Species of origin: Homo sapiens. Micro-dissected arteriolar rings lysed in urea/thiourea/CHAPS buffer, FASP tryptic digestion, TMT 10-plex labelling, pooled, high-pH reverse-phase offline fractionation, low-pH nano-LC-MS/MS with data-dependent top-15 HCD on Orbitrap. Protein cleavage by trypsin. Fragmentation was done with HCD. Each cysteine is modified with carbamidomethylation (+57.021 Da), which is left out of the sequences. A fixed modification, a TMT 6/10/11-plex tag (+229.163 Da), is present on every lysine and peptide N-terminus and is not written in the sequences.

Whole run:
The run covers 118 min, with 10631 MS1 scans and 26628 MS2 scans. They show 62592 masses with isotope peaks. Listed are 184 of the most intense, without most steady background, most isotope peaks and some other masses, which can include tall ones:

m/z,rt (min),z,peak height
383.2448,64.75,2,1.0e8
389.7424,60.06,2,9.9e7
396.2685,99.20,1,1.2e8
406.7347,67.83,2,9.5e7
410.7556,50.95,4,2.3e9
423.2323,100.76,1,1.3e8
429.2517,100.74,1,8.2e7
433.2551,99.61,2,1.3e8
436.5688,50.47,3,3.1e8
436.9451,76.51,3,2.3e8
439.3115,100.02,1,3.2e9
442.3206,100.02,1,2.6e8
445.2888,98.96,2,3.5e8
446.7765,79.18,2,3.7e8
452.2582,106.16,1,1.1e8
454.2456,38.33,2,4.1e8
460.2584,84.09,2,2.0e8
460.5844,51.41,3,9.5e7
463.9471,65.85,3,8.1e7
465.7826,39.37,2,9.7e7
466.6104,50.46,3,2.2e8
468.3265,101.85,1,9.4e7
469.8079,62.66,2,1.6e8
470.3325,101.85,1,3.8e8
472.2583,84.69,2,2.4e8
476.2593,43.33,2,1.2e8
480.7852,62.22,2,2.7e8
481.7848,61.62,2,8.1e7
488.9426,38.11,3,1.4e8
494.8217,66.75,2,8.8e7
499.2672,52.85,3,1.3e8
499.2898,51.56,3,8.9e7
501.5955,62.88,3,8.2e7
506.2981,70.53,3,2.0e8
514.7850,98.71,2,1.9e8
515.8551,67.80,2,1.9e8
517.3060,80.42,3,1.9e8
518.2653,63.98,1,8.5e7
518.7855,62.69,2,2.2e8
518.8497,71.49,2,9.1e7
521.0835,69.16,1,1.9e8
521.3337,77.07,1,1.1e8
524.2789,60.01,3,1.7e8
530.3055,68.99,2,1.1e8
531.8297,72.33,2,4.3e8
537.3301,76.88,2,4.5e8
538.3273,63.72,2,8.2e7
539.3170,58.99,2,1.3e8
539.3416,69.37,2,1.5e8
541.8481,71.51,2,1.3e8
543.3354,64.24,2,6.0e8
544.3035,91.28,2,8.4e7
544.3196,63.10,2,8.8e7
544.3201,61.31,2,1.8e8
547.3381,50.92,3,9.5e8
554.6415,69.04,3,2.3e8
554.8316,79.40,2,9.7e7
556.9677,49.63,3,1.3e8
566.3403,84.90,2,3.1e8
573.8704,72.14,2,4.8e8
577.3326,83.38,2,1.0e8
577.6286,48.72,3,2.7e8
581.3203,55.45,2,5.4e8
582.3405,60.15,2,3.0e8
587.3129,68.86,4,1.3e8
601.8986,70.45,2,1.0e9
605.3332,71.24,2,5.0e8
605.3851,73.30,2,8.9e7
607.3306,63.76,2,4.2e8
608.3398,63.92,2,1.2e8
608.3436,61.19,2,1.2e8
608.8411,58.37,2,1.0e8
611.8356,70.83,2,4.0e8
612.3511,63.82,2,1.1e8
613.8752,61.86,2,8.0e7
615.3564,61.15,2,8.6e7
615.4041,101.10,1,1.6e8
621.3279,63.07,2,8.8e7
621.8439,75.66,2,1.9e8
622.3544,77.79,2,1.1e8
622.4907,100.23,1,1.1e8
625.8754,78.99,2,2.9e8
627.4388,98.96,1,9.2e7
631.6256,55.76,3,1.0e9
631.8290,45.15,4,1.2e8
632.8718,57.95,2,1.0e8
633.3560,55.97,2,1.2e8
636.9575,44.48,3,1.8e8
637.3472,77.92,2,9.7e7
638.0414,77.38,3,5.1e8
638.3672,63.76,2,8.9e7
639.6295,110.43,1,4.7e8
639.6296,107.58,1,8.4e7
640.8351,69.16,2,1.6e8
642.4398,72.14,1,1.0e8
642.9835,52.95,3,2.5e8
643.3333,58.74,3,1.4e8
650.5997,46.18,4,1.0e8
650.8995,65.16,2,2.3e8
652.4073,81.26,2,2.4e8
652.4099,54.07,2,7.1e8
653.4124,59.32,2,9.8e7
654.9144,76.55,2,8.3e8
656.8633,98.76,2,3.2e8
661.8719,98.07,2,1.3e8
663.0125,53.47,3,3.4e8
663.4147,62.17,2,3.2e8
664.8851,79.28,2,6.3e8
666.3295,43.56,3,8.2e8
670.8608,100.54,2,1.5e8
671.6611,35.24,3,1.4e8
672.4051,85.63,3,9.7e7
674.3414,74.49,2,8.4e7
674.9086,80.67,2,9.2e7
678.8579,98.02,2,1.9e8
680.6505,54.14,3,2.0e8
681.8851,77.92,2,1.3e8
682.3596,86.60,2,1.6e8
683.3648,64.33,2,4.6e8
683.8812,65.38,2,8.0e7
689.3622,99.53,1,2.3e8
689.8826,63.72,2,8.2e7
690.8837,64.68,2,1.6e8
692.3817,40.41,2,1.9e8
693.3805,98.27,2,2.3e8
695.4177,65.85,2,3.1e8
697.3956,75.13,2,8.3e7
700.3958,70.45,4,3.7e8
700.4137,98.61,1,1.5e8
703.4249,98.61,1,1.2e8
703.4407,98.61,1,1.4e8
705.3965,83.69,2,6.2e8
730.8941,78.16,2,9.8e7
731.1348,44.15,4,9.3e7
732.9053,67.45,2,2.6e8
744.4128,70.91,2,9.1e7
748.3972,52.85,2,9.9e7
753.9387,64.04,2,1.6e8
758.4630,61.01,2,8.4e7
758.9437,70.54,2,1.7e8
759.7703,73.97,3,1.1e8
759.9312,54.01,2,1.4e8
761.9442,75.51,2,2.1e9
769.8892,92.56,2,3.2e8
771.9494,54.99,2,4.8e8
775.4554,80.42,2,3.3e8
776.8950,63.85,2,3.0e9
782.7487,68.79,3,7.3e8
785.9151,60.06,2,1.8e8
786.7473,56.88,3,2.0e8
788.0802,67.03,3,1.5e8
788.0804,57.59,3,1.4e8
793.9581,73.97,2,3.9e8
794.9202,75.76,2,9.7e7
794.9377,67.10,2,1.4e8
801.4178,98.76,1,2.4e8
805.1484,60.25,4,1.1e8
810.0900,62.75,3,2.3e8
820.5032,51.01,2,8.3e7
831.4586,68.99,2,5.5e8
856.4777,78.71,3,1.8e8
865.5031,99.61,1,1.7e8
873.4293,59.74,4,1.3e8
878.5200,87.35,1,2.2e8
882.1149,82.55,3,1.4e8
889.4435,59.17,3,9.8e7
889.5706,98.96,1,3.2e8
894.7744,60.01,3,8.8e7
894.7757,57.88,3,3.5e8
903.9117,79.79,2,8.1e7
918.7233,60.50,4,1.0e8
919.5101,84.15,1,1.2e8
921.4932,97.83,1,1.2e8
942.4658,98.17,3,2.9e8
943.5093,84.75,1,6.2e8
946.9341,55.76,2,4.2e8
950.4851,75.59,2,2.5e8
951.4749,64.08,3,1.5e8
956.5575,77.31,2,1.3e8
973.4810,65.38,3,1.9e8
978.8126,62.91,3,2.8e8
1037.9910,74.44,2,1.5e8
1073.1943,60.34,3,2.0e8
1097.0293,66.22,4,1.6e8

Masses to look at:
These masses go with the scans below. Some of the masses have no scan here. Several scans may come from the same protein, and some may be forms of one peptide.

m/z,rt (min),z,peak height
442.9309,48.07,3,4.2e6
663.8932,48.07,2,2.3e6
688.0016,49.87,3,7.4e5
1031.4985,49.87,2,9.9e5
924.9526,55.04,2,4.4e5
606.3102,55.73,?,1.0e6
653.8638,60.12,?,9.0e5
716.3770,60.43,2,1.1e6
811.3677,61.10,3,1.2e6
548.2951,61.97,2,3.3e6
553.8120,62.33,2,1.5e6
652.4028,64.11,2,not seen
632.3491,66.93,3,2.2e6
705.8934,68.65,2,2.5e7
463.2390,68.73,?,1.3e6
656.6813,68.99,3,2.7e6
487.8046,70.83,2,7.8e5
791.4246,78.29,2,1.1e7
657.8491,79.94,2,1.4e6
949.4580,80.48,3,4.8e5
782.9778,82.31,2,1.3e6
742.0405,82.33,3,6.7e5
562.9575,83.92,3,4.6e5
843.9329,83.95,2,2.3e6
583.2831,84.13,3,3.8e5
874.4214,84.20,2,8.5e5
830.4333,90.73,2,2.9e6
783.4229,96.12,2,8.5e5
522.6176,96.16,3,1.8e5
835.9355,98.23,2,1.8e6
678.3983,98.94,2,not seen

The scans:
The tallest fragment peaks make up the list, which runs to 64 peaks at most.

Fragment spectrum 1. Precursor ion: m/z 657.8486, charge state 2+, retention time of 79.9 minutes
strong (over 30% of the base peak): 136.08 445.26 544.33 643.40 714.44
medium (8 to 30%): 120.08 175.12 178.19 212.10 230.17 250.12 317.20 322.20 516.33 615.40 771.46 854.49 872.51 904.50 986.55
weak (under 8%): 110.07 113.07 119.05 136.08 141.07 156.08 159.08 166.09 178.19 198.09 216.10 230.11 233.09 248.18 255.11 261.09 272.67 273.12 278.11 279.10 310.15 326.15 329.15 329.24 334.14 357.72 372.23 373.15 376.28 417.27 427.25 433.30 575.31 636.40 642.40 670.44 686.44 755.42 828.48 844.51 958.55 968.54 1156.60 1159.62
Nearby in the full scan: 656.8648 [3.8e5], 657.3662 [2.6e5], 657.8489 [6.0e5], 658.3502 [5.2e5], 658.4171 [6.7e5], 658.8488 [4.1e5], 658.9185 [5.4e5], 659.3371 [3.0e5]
Top hit: SQVVAGTNYF
P(correct): 0.99
Identified fragments: imm F at 120.08; imm Y at 136.08; internal-GT-H2O at 141.07; internal-GT at 159.08; y1 at 166.09; internal-TN-H2O at 198.09; internal-AGT-H2O at 212.10; internal-TN at 216.10; internal-AGT at 230.11; intact tag at 230.17; internal-NY-CO at 250.12; internal-GTN-H2O at 255.11; internal-GTN at 273.12; internal-NY at 278.11; b1 at 317.20; y2 at 329.15; a2 at 417.27; b2-H2O at 427.25; b2 at 445.26; a3 at 516.33; b3 at 544.33; a4 at 615.40; b4 at 643.40; a5 at 686.44; b5 at 714.44; b6 at 771.46; a7 at 844.51; b7-H2O at 854.49; b7 at 872.51; a8 at 958.55; b8-H2O at 968.54; b8 at 986.55

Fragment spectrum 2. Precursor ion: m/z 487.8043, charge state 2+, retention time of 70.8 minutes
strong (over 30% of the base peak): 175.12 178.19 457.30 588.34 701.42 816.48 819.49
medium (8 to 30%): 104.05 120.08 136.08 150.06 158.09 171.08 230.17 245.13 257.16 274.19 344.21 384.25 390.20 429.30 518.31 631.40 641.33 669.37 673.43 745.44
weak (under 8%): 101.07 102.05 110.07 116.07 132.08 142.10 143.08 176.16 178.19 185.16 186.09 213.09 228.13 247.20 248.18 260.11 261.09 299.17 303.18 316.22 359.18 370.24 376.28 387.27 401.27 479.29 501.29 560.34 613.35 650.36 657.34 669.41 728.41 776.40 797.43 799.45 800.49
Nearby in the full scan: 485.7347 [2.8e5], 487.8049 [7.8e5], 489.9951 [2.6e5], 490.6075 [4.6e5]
Top hit: LGGMIVR
P(correct): 0.85
Identified fragments: imm M at 104.05; y1-NH3 at 158.09; y1 at 175.12; intact tag at 230.17; internal-MI at 245.13; y2-NH3 at 257.16; y2 at 274.19; internal-GGMI at 359.18; y3-NH3 at 370.24; y3 at 387.27; a3 at 429.30; b3 at 457.30; prec-NH3(2+) at 479.29; y4-NH3 at 501.29; y4 at 518.31; a4 at 560.34; b4 at 588.34; a5 at 673.43; b5 at 701.42; b6 at 800.49

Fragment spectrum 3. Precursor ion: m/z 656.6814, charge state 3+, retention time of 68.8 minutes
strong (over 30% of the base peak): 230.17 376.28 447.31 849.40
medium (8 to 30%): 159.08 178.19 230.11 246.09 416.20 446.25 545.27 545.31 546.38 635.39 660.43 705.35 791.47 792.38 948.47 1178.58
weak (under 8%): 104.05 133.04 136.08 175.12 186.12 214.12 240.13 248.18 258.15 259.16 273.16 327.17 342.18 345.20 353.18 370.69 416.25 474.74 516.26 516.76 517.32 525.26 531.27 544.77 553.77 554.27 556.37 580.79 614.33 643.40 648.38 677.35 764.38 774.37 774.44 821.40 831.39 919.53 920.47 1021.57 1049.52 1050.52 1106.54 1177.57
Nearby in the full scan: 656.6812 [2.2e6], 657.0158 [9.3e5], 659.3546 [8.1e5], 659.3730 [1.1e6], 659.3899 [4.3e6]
Top hit: DTVCSGVTGAMNVAK
P(correct): 0.99
Identified fragments: imm M at 104.05; imm C(cam) at 133.04; internal-TG at 159.08; internal-NV-CO at 186.12; internal-NV at 214.12; internal-TGA at 230.11; intact tag at 230.17; internal-GVT-H2O at 240.13; internal-MN at 246.09; internal-GVT at 258.15; b1 at 345.20; y1 at 376.28; internal-AMNV at 416.20; b2 at 446.25; y2 at 447.31; a3 at 517.32; b3 at 545.31; y3 at 546.38; y4-NH3 at 643.40; y4 at 660.43; a4 at 677.35; b4 at 705.35; a5 at 764.38; b5-H2O at 774.37; y5-NH3 at 774.44; y5 at 791.47; b5 at 792.38; a6 at 821.40; b6-H2O at 831.39; b6 at 849.40; y7 at 919.53; a7 at 920.47; b7 at 948.47; b8 at 1049.52; b8 13C at 1050.52; b9 at 1106.54; b10 at 1177.57

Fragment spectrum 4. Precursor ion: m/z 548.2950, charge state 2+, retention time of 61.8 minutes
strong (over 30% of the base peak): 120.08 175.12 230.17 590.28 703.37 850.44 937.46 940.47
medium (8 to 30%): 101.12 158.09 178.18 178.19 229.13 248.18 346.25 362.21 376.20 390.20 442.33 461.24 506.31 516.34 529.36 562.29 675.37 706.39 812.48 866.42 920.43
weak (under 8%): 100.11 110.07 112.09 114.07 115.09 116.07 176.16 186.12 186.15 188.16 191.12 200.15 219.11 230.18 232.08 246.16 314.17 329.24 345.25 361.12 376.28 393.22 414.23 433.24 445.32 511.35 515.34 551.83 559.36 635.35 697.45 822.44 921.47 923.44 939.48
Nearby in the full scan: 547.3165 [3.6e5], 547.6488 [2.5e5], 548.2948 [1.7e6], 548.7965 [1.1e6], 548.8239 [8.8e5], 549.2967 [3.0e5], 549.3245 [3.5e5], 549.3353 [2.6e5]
Top hit: CAEIFAR
P(correct): 0.99
Identified fragments: imm R-NH3 at 112.09; imm F at 120.08; y1-NH3 at 158.09; y1 at 175.12; internal-FA-CO at 191.12; internal-FA at 219.11; y2-NH3 at 229.13; intact tag at 230.17; y2 at 246.16; internal-AEI at 314.17; a1 at 362.21; y3-NH3 at 376.20; b1 at 390.20; y3 at 393.22; a2 at 433.24; b2 at 461.24; y4 at 506.31; a3 at 562.29; b3 at 590.28; y5 at 635.35; a4 at 675.37; b4 at 703.37; y6 at 706.39; a5 at 822.44; b5 at 850.44; b6 at 921.47

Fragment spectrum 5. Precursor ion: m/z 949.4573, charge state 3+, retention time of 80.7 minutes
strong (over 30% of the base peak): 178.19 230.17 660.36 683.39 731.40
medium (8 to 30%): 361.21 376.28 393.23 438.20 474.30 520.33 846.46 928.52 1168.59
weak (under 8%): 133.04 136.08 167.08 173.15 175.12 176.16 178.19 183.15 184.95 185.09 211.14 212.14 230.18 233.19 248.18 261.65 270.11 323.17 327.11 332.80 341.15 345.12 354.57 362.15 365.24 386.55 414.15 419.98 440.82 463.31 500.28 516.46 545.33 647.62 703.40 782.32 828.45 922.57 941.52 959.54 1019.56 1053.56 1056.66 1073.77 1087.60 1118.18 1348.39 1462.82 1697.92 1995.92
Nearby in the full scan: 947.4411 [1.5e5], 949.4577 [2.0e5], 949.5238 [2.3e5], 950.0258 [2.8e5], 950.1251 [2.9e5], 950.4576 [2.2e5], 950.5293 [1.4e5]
Top hit: MLADAPPQDPSCCSGALYYGSK
P(correct): 0.99
Identified fragments: imm C(cam) at 133.04; imm Y at 136.08; internal-PS-H2O at 167.08; internal-PS at 185.09; intact tag at 230.17; internal-PPQ at 323.17; internal-PSC-H2O at 327.11; internal-PQD at 341.15; internal-PSC at 345.12; b1 at 361.21; y1 at 376.28; internal-PPQD at 438.20; y2 at 463.31; b2 at 474.30; y3 at 520.33; b3 at 545.33; b4 at 660.36; y4 at 683.39; a5 at 703.40; b5 at 731.40; b6 at 828.45; y5 at 846.46; y6 at 959.54; b8 at 1053.56; y8 at 1087.60; b9 at 1168.59

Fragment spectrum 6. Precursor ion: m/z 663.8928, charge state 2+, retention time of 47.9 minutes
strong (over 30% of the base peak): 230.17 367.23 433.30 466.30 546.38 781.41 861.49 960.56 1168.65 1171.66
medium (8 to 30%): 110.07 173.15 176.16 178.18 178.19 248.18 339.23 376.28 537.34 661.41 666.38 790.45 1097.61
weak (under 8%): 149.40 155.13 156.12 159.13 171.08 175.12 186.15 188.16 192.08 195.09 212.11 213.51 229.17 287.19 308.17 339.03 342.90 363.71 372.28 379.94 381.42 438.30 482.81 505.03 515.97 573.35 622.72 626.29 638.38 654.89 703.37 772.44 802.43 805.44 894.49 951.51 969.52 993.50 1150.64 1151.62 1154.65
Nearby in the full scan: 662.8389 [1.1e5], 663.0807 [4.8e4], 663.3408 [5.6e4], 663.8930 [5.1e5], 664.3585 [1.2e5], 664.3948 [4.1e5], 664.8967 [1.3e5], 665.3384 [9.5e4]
Top hit: HVAEDLGK
P(correct): 0.99
Identified fragments: imm H at 110.07; intact tag at 230.17; a1 at 339.23; b1 at 367.23; y1 at 376.28; y2 at 433.30; a2 at 438.30; b2 at 466.30; b3 at 537.34; y3 at 546.38; a4 at 638.38; prec-H2O(2+) at 654.89; y4 at 661.41; b4 at 666.38; y5-H2O at 772.44; b5 at 781.41; y5 at 790.45; y6 at 861.49; b6 at 894.49; b7 at 951.51; y7 at 960.56

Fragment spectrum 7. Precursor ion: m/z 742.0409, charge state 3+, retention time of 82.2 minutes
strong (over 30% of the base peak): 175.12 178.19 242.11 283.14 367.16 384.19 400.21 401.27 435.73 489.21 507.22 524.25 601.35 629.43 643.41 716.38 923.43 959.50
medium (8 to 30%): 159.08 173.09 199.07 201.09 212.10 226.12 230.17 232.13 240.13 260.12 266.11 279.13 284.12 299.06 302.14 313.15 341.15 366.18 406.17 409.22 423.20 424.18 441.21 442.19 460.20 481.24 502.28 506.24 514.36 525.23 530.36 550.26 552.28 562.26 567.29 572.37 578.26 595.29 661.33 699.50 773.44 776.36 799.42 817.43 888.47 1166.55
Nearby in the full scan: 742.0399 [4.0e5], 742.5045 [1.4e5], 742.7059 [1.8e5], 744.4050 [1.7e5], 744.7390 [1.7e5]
Top hit: GTGGVDTAAVGSVFDVSNADR
P(correct): 0.99
Identified fragments: y1 at 175.12; intact tag at 230.17; internal-DVS-H2O at 284.12; internal-DVS at 302.14; b4 at 502.28; y5 at 562.26; b5 at 601.35; y6 at 661.33; b6 at 716.38; y7 at 776.36; b7-H2O at 799.42; b7 at 817.43; b8 at 888.47; y8 at 923.43; b9 at 959.50; y11 at 1166.55

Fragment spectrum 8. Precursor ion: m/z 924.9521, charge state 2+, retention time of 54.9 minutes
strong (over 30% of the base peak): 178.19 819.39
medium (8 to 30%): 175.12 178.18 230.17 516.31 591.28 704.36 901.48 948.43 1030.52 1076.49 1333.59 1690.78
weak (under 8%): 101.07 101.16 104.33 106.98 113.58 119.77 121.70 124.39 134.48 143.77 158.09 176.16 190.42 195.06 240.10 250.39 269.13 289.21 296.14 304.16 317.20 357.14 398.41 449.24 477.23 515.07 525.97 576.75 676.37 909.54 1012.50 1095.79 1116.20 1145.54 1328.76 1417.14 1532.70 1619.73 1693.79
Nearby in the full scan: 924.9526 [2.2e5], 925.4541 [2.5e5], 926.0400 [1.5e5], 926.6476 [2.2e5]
Top hit: SCNLDEQQELVER
P(correct): 0.99
Identified fragments: imm Q at 101.07; y1-NH3 at 158.09; y1 at 175.12; intact tag at 230.17; a1 at 289.21; y2 at 304.16; b1 at 317.20; a2 at 449.24; b2 at 477.23; y4 at 516.31; b3 at 591.28; a4 at 676.37; b4 at 704.36; b5 at 819.39; y7 at 901.48; b6 at 948.43; y8-H2O at 1012.50; y8 at 1030.52; b7 at 1076.49; y9 at 1145.54; b9 at 1333.59; y12 at 1532.70

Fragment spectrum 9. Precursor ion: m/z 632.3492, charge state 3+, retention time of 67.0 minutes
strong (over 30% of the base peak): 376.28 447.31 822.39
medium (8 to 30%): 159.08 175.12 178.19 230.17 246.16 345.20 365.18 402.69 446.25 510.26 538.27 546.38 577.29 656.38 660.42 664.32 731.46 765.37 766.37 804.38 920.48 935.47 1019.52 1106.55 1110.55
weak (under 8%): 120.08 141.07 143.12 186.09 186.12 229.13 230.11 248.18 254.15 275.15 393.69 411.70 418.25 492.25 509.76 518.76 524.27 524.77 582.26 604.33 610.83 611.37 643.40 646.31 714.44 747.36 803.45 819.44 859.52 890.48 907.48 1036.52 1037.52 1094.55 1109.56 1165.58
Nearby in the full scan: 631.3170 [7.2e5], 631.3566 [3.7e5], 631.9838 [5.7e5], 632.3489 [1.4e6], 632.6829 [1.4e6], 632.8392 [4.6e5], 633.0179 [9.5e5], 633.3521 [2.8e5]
Top hit: DTMSTGLTGAANVAK
P(correct): 0.99
Identified fragments: internal-TG-H2O at 141.07; internal-TG at 159.08; internal-AN at 186.09; internal-TGA at 230.11; intact tag at 230.17; b1 at 345.20; y1 at 376.28; a2 at 418.25; b2 at 446.25; y2 at 447.31; y3 at 546.38; b3 at 577.29; y4-NH3 at 643.40; b4-H2O at 646.31; y4 at 660.42; b4 at 664.32; y5-NH3 at 714.44; y5 at 731.46; b5-H2O at 747.36; b5 at 765.37; b6-H2O at 804.38; b6 at 822.39; y7 at 859.52; a7 at 907.48; b7 at 935.47; b8 at 1036.52; b8 13C at 1037.52
Probably co-isolated: DTPLFSEAR, charge 2, m/z 632.84; its peaks: y1 at 175.12; y2 at 246.16; b4 at 656.38; b5 at 803.45; y7 at 819.44; b6 at 890.48; y8 at 920.48; b7 at 1019.52

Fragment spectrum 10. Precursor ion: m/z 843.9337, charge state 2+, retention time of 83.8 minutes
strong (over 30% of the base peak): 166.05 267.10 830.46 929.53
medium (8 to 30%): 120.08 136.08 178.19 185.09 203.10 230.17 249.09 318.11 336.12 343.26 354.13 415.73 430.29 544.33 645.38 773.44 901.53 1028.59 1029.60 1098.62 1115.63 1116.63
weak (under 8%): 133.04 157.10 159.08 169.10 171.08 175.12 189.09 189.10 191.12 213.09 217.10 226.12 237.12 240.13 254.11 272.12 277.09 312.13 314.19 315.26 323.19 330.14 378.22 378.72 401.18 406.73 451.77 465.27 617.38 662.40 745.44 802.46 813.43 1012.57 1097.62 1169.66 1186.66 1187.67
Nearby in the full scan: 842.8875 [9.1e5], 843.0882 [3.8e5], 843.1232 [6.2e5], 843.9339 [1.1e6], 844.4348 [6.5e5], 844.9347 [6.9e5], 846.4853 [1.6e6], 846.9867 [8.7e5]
Top hit: LSNTQGVVSAFSTM(ox)
P(correct): 0.99
Identified fragments: imm F at 120.08; internal-GV at 157.10; internal-SA at 159.08; y1 at 166.05; internal-ST-H2O at 171.08; internal-ST at 189.09; y2-CH4SO at 203.10; intact tag at 230.17; y2-H2O at 249.09; y2 at 267.10; a1 at 315.26; y3-H2O at 336.12; b1 at 343.26; y3 at 354.13; internal-NTQG at 401.18; b2 at 430.29; b3 at 544.33; a4 at 617.38; b4 at 645.38; a5 at 745.44; b5 at 773.44; a6 at 802.46; b6-NH3 at 813.43; b6 at 830.46; a7 at 901.53; b7 at 929.53; b8 at 1028.59; b8 13C at 1029.60; b9-H2O at 1097.62; b9 at 1115.63; b10 at 1186.66; b10 13C at 1187.67

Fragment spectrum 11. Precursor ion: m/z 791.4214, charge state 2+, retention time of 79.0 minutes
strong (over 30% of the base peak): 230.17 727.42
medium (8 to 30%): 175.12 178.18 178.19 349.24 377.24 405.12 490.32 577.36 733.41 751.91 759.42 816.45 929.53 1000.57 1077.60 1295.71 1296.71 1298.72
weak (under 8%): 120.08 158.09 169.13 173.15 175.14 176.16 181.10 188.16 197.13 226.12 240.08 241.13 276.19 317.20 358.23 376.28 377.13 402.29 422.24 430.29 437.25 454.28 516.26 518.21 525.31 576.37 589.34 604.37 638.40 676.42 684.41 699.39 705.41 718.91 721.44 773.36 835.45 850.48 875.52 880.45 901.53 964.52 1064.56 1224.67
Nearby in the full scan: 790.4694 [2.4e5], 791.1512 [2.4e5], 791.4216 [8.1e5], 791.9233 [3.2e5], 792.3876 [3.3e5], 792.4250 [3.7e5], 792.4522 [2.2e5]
Top hit: FLNEM(ox)IAPVM(ox)R
P(correct): 0.99
Identified fragments: imm F at 120.08; y1-NH3 at 158.09; y1 at 175.12; intact tag at 230.17; a1 at 349.24; b1 at 377.24; y4-CH4SO at 454.28; b2 at 490.32; y5-CH4SO at 525.31; a3 at 576.37; b3 at 604.37; y6-CH4SO at 638.40; a4 at 705.41; b4 at 733.41; prec-CH4SO(2+) at 759.42; b5-CH4SO at 816.45; b5 at 880.45; b6-CH4SO at 929.53; b7-CH4SO at 1000.57; b7 at 1064.56

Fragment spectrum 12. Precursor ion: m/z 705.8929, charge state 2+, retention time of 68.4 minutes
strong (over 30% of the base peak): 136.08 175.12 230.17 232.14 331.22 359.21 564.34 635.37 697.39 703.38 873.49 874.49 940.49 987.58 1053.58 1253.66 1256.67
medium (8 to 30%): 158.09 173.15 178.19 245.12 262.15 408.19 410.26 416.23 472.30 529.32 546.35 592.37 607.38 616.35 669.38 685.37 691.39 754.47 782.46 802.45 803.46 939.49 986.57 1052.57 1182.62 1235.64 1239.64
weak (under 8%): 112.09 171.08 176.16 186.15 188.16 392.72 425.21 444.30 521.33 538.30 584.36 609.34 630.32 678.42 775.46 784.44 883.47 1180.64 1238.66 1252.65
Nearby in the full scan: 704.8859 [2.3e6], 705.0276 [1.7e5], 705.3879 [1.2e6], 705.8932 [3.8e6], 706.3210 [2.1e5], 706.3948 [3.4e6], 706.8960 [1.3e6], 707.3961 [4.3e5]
Top hit: ELGSSVALYSR
P(correct): 0.99
Identified fragments: imm R-NH3 at 112.09; imm Y at 136.08; y1-NH3 at 158.09; y1 at 175.12; intact tag at 230.17; y2-NH3 at 245.12; y2 at 262.15; a1 at 331.22; b1 at 359.21; y3-NH3 at 408.19; y3 at 425.21; a2 at 444.30; b2 at 472.30; b3 at 529.32; y4 at 538.30; y5 at 609.34; b4 at 616.35; b5-H2O at 685.37; b5 at 703.38; b6-H2O at 784.44; b6 at 802.45; b7 at 873.49; y9 at 939.49; b8 at 986.57; y10 at 1052.57

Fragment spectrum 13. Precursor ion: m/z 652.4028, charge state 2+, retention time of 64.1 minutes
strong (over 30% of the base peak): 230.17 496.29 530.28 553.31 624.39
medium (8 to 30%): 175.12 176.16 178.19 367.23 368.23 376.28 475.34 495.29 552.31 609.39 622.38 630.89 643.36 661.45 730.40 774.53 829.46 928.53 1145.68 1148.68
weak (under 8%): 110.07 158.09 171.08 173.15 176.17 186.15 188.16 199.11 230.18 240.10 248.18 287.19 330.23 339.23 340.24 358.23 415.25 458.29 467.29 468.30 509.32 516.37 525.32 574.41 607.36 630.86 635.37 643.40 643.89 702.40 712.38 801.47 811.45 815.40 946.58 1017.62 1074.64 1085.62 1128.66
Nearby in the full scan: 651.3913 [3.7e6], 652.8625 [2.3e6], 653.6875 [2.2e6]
Top hit: GAGDLSVVK
P(correct): 0.99
Identified fragments: intact tag at 230.17; b1 at 287.19; a2 at 330.23; b2 at 358.23; y1 at 376.28; b3 at 415.25; y2 at 475.34; b4 at 530.28; y3 at 574.41; b5 at 643.36; prec-H2O(2+) at 643.40; prec-NH3(2+) at 643.89; y4 at 661.45; a6 at 702.40; b6-H2O at 712.38; b6 at 730.40; y5 at 774.53; a7 at 801.47; b7-H2O at 811.45; b7 at 829.46; b8 at 928.53; y7 at 946.58; y8 at 1017.62

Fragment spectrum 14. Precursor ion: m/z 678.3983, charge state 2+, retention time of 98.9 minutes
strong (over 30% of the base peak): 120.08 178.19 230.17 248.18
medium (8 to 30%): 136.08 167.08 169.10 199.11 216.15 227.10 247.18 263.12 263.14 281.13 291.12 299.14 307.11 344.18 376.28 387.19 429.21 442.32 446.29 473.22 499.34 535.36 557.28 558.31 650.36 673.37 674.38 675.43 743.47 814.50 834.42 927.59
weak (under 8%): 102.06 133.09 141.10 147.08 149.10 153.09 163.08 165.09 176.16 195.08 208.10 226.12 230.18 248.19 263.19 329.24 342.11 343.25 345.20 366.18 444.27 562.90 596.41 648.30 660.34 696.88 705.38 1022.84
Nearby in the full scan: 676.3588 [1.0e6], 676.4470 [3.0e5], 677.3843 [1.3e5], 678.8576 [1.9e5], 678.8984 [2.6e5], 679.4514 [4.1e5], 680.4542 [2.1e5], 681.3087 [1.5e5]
Top hit: LVGPFALPAGGQ
P(correct): 0.85
Identified fragments: imm F at 120.08; y1 at 147.08; intact tag at 230.17; b1 at 343.25; y5 at 429.21; b2 at 442.32; b3 at 499.34; b5 at 743.47; b6 at 814.50; b7 at 927.59

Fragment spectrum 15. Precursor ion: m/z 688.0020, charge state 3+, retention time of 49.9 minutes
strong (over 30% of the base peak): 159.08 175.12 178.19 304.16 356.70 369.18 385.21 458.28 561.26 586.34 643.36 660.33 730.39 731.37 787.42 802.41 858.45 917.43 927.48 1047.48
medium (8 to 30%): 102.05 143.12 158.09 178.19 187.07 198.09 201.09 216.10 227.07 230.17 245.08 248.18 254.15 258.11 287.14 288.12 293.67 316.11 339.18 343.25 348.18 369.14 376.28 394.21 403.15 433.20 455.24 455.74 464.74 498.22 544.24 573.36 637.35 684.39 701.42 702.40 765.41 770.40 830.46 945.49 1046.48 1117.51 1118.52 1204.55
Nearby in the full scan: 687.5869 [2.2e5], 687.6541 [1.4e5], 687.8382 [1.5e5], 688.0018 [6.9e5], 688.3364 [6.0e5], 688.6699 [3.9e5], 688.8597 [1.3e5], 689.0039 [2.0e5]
Top hit: LDQGSGASAEDAAVQEER
P(correct): 0.99
Identified fragments: imm E at 102.05; y1-NH3 at 158.09; internal-AS at 159.08; y1 at 175.12; internal-DA at 187.07; internal-SGA-H2O at 198.09; internal-AE at 201.09; internal-SGA at 216.10; internal-ED-H2O at 227.07; intact tag at 230.17; internal-ED at 245.08; internal-QE at 258.11; y2-NH3 at 287.14; internal-SAE at 288.12; y2 at 304.16; internal-AED at 316.11; b1 at 343.25; internal-SAED at 403.15; y3 at 433.20; b2 at 458.28; y4-NH3 at 544.24; y4 at 561.26; b3 at 586.34; b4 at 643.36; y5 at 660.33; a5 at 702.40; b5 at 730.39; y6 at 731.37; b6 at 787.42; y7 at 802.41; a7 at 830.46; b7 at 858.45; y8 at 917.43; b8-H2O at 927.48; b8 at 945.49; y9 at 1046.48; y9 13C at 1047.48; y10 at 1117.51; y11 at 1204.55

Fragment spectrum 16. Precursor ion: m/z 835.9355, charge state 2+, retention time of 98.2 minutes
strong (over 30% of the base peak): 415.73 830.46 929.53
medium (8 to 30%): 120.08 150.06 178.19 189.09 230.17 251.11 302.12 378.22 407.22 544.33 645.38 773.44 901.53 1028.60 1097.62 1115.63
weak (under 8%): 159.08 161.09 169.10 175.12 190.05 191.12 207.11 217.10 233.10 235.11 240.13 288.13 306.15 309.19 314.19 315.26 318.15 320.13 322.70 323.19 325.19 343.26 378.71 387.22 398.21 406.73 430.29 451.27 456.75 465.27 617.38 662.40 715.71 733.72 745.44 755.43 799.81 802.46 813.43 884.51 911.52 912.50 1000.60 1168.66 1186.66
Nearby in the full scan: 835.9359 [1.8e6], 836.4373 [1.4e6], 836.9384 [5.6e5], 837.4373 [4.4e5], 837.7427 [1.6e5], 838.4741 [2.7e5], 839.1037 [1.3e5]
Relative to scan 10, this peptide measures about 16.00 Da lighter. The peaks in common include scan 10's b3, b4, b5, b6, b7, b8, b9 and b10. Shifted by that mass: scan 10's y1 to 150.06, y2 to 251.11.
Top hit: LSNTQGVVSAFSTM
P(correct): 0.99
Identified fragments: imm F at 120.08; y1 at 150.06; internal-SA at 159.08; internal-ST-CO at 161.09; internal-ST at 189.09; internal-FS-CO at 207.11; internal-FS-H2O at 217.10; intact tag at 230.17; y2-H2O at 233.10; internal-FS at 235.11; y2 at 251.11; internal-SAF-H2O at 288.13; internal-SAF at 306.15; a1 at 315.26; y3-H2O at 320.13; b1 at 343.26; b2 at 430.29; b3 at 544.33; a4 at 617.38; b4 at 645.38; a5 at 745.44; b5-H2O at 755.43; b5 at 773.44; a6 at 802.46; b6-NH3 at 813.43; b6 at 830.46; a7 at 901.53; b7-H2O at 911.52; b7-NH3 at 912.50; b7 at 929.53; a8 at 1000.60; b8 at 1028.60; b9-H2O at 1097.62; b9 at 1115.63; b10-H2O at 1168.66; b10 at 1186.66

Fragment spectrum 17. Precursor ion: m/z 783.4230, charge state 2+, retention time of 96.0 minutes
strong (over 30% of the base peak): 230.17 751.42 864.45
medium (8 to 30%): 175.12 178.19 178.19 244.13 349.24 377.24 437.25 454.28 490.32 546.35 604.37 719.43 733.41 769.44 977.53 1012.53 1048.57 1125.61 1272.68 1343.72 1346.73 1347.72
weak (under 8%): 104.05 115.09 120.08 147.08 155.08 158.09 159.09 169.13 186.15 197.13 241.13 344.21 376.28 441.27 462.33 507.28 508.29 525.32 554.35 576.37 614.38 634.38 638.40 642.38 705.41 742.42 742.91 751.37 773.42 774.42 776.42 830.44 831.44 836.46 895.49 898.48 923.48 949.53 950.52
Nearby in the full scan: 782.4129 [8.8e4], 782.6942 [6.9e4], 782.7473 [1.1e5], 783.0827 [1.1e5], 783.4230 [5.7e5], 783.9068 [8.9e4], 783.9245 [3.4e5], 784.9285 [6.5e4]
Compared with scan 11, this peptide measures about 16.00 Da lighter. Shared peaks include scan 11's b1, b2, b3, b4 and y1. Shifted by that mass: that scan's b5 to 864.45, b7 to 1048.57.
Top hit: FLNEMIAPVM(ox)R
P(correct): 0.99
Identified fragments: imm M at 104.05; imm F at 120.08; y1-NH3 at 158.09; y1 at 175.12; intact tag at 230.17; a1 at 349.24; b1 at 377.24; y4-CH4SO at 454.28; a2 at 462.33; b2 at 490.32; y5-CH4SO at 525.32; a3 at 576.37; b3 at 604.37; y6-CH4SO at 638.40; a4 at 705.41; b4 at 733.41; prec-CH4SO(2+) at 751.42; y7-CH4SO at 769.44; prec-H2O(2+) at 774.42; a5 at 836.46; b5 at 864.45; y8-CH4SO at 898.48; b6 at 977.53; y9-CH4SO at 1012.53; b7 at 1048.57; y10-CH4SO at 1125.61

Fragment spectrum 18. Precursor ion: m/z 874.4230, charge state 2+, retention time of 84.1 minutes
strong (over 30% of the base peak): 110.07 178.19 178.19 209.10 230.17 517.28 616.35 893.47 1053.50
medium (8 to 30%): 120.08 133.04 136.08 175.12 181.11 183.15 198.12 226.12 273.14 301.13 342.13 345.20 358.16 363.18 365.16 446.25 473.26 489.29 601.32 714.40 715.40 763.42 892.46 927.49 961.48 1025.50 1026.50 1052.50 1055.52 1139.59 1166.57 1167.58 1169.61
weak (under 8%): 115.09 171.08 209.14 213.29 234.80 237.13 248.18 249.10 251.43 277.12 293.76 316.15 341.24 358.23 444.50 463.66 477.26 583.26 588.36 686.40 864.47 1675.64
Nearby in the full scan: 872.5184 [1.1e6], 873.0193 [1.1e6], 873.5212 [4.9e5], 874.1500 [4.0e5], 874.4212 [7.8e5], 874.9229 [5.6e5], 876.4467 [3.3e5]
Top hit: DTAVFECLPQHAM
P(correct): 0.99
Identified fragments: imm H at 110.07; imm F at 120.08; imm C(cam) at 133.04; intact tag at 230.17; b1 at 345.20; y3 at 358.16; internal-PQH at 363.18; b2 at 446.25; a3 at 489.29; b3 at 517.28; y5 at 583.26; a4 at 588.36; b4 at 616.35; b5 at 763.42; a6 at 864.47; b6 at 892.46; b7 at 1052.50

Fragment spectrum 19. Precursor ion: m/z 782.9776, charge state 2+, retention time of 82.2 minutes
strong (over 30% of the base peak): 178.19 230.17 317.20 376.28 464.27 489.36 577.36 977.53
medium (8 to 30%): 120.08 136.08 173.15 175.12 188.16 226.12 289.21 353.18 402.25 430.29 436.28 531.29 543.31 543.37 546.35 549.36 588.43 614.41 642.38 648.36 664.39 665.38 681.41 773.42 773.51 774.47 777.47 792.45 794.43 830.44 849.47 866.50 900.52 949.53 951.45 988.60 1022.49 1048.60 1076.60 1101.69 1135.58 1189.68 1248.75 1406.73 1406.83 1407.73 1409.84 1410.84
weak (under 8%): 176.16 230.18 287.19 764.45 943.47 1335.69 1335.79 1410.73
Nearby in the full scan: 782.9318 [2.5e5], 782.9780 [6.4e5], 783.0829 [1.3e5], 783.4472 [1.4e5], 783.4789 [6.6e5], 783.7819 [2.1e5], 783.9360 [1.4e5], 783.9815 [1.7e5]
Top hit: SFLSQGQVLK
P(correct): 0.99
Identified fragments: imm F at 120.08; intact tag at 230.17; a1 at 289.21; b1 at 317.20; y1 at 376.28; a2 at 436.28; b2 at 464.27; y2 at 489.36; a3 at 549.36; b3 at 577.36; y3 at 588.43; b4 at 664.39; a5 at 764.45; y5 at 773.51; prec-NH3(2+) at 774.47; b5 at 792.45; b6 at 849.47; a7 at 949.53; b7 at 977.53; y7 at 988.60; a8 at 1048.60; b8 at 1076.60; y8 at 1101.69; b9 at 1189.68; y9 at 1248.75

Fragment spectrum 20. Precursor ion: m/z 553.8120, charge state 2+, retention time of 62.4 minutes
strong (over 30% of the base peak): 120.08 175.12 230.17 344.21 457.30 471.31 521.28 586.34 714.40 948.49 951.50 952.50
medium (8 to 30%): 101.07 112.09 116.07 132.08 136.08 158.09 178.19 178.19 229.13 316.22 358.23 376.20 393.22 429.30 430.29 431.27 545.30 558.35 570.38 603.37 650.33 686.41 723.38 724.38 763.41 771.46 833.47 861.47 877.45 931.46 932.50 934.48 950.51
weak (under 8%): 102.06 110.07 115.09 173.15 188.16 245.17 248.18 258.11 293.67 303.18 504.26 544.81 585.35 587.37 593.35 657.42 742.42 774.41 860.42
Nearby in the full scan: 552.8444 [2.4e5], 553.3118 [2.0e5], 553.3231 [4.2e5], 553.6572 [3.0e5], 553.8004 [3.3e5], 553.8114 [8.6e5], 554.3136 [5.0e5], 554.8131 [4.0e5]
Top hit: NLEQFAR
P(correct): 0.99
Identified fragments: imm Q at 101.07; imm E at 102.06; imm R-NH3 at 112.09; imm F at 120.08; y1-NH3 at 158.09; y1 at 175.12; y2-NH3 at 229.13; intact tag at 230.17; internal-EQ at 258.11; a1 at 316.22; b1 at 344.21; y3-NH3 at 376.20; y3 at 393.22; a2 at 429.30; b2 at 457.30; y4-NH3 at 504.26; y4 at 521.28; prec-H2O(2+) at 544.81; prec-NH3(2+) at 545.30; a3 at 558.35; b3 at 586.34; y5 at 650.33; a4 at 686.41; b4 at 714.40; y6 at 763.41; a5 at 833.47; b5 at 861.47; b6 at 932.50

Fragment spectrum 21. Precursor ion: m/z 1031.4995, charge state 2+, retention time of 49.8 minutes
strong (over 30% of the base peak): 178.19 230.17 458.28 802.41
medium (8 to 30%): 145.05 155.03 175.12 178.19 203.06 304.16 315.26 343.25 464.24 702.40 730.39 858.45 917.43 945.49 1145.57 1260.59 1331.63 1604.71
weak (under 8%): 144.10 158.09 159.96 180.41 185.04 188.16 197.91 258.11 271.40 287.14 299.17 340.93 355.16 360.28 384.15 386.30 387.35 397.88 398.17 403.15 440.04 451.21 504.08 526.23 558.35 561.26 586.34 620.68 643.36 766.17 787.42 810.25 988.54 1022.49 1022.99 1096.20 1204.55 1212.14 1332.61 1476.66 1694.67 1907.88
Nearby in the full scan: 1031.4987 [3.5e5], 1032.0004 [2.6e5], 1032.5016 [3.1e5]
Same neutral mass as scan 15, at another charge and at about the same time. Shared peaks include that scan's b7, b8, y1, y2, y4, y7, y8 and y11.
Top hit: LDQGSGASAEDAAVQEER
P(correct): 0.99
Identified fragments: y1-NH3 at 158.09; y1 at 175.12; intact tag at 230.17; internal-QE at 258.11; y2-NH3 at 287.14; internal-AVQ at 299.17; y2 at 304.16; a1 at 315.26; b1 at 343.25; internal-SAED at 403.15; b2 at 458.28; a3 at 558.35; y4 at 561.26; b3 at 586.34; b4 at 643.36; a5 at 702.40; b5 at 730.39; b6 at 787.42; y7 at 802.41; b7 at 858.45; y8 at 917.43; b8 at 945.49; prec-H2O(2+) at 1022.49; prec-NH3(2+) at 1022.99; b10 at 1145.57; y11 at 1204.55; b11 at 1260.59; b12 at 1331.63; y13 at 1332.61; y15 at 1476.66; y16 at 1604.71

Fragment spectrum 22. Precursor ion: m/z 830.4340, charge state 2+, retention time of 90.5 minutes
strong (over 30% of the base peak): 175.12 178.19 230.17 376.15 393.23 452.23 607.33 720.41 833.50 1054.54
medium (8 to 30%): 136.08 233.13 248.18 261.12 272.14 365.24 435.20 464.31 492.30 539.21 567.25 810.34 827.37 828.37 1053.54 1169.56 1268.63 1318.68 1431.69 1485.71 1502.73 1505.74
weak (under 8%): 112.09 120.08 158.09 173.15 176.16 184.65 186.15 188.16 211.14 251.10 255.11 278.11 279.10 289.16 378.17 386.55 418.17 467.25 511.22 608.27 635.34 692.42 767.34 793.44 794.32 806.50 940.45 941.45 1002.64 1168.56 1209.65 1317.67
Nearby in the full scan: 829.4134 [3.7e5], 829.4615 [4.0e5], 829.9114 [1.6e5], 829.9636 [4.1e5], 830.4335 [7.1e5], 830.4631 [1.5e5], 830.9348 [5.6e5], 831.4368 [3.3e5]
Top hit: YVDILPYDYNR
P(correct): 0.99
Identified fragments: imm R-NH3 at 112.09; imm Y at 136.08; y1-NH3 at 158.09; y1 at 175.12; internal-LP at 211.14; intact tag at 230.17; internal-PY-CO at 233.13; internal-YD-CO at 251.10; internal-PY at 261.12; y2-NH3 at 272.14; internal-YN at 278.11; internal-YD at 279.10; y2 at 289.16; a1 at 365.24; internal-PYD at 376.15; b1 at 393.23; y3-NH3 at 435.20; y3 at 452.23; a2 at 464.31; b2 at 492.30; internal-PYDY at 539.21; y4 at 567.25; b3 at 607.33; a4 at 692.42; b4 at 720.41; y6-NH3 at 810.34; y6 at 827.37; b5 at 833.50; y7 at 940.45; y8 at 1053.54; y9 at 1168.56

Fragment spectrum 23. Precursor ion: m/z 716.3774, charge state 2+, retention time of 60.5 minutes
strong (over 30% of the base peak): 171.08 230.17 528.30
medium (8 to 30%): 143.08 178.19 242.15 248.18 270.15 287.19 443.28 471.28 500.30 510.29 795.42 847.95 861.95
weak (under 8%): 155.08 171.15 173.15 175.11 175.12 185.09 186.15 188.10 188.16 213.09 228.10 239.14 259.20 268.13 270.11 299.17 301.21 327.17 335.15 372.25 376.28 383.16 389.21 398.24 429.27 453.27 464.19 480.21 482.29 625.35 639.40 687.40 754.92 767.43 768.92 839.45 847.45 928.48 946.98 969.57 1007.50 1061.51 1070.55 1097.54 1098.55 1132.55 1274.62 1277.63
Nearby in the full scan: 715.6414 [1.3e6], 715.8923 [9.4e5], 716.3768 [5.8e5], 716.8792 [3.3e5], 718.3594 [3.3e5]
Top hit: AAGPLLTDECR
P(correct): 0.75
Identified fragments: y1 at 175.12; intact tag at 230.17; b1 at 301.21; y2 at 335.15; b2 at 372.25; b3 at 429.27; y3 at 464.19; b5 at 639.40

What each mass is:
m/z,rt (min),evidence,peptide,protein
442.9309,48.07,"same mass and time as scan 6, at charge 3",HVAEDLGK,HADHA
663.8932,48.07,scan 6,HVAEDLGK,HADHA
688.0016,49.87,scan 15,LDQGSGASAEDAAVQEER,PLIN4
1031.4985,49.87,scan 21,LDQGSGASAEDAAVQEER,PLIN4
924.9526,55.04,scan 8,SCNLDEQQELVER,PTPRC
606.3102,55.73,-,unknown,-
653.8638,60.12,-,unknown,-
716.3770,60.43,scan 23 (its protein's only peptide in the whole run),AAGPLLTDECR (uncertain),"MACROD1, if the peptide is right (rests on one peptide)"
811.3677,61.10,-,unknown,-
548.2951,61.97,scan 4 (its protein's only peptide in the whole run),CAEIFAR,FARSB (rests on one peptide)
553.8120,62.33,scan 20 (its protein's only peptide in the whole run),NLEQFAR,DDX24 (rests on one peptide)
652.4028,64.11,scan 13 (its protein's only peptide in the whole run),GAGDLSVVK,PECR (rests on one peptide)
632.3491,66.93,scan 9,DTMSTGLTGAANVAK,PLIN4
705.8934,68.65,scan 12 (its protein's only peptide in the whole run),ELGSSVALYSR,TRAP1 (rests on one peptide)
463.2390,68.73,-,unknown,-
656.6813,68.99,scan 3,DTVCSGVTGAMNVAK,PLIN4
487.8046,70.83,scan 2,LGGMIVR,ATP5PO
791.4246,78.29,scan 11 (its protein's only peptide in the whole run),FLNEM(ox)IAPVM(ox)R,PCYOX1 (rests on one peptide)
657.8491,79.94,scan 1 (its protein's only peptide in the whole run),SQVVAGTNYF,CSTB (rests on one peptide)
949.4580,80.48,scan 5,MLADAPPQDPSCCSGALYYGSK,ITIH2
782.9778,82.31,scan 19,SFLSQGQVLK,ATP5PO
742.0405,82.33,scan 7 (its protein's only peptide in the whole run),GTGGVDTAAVGSVFDVSNADR,CKM (rests on one peptide)
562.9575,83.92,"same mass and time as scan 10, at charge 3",LSNTQGVVSAFSTM(ox),ATP5PO
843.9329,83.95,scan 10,LSNTQGVVSAFSTM(ox),ATP5PO
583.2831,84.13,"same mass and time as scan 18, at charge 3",DTAVFECLPQHAM,APOH
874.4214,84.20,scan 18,DTAVFECLPQHAM,APOH
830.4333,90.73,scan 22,YVDILPYDYNR,PTPRC
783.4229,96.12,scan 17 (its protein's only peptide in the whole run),FLNEMIAPVM(ox)R,PCYOX1 (rests on one peptide)
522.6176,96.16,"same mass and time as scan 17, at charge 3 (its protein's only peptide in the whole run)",FLNEMIAPVM(ox)R,PCYOX1 (rests on one peptide)
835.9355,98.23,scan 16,LSNTQGVVSAFSTM,ATP5PO
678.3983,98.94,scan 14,LVGPFALPAGGQ,PLIN4

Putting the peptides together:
- Scans 2, 10, 16 and 19: 3 peptides of ATP synthase peripheral stalk subunit OSCP, mitochondrial (ATP5PO, P48047). These scans cover residues 118-131, 163-172 and 182-188 of its 213 residues.
- Scans 3, 9, 14, 15 and 21: 4 peptides of Perilipin-4 (PLIN4, Q96Q06). These scans cover residues 269-283, 401-415, 1248-1265 and 1360-1371 of its 1371 residues.
- Scans 8 and 22: 2 peptides of Receptor-type tyrosine-protein phosphatase C (PTPRC, P08575). These scans cover residues 609-621 and 683-693 of its 1306 residues.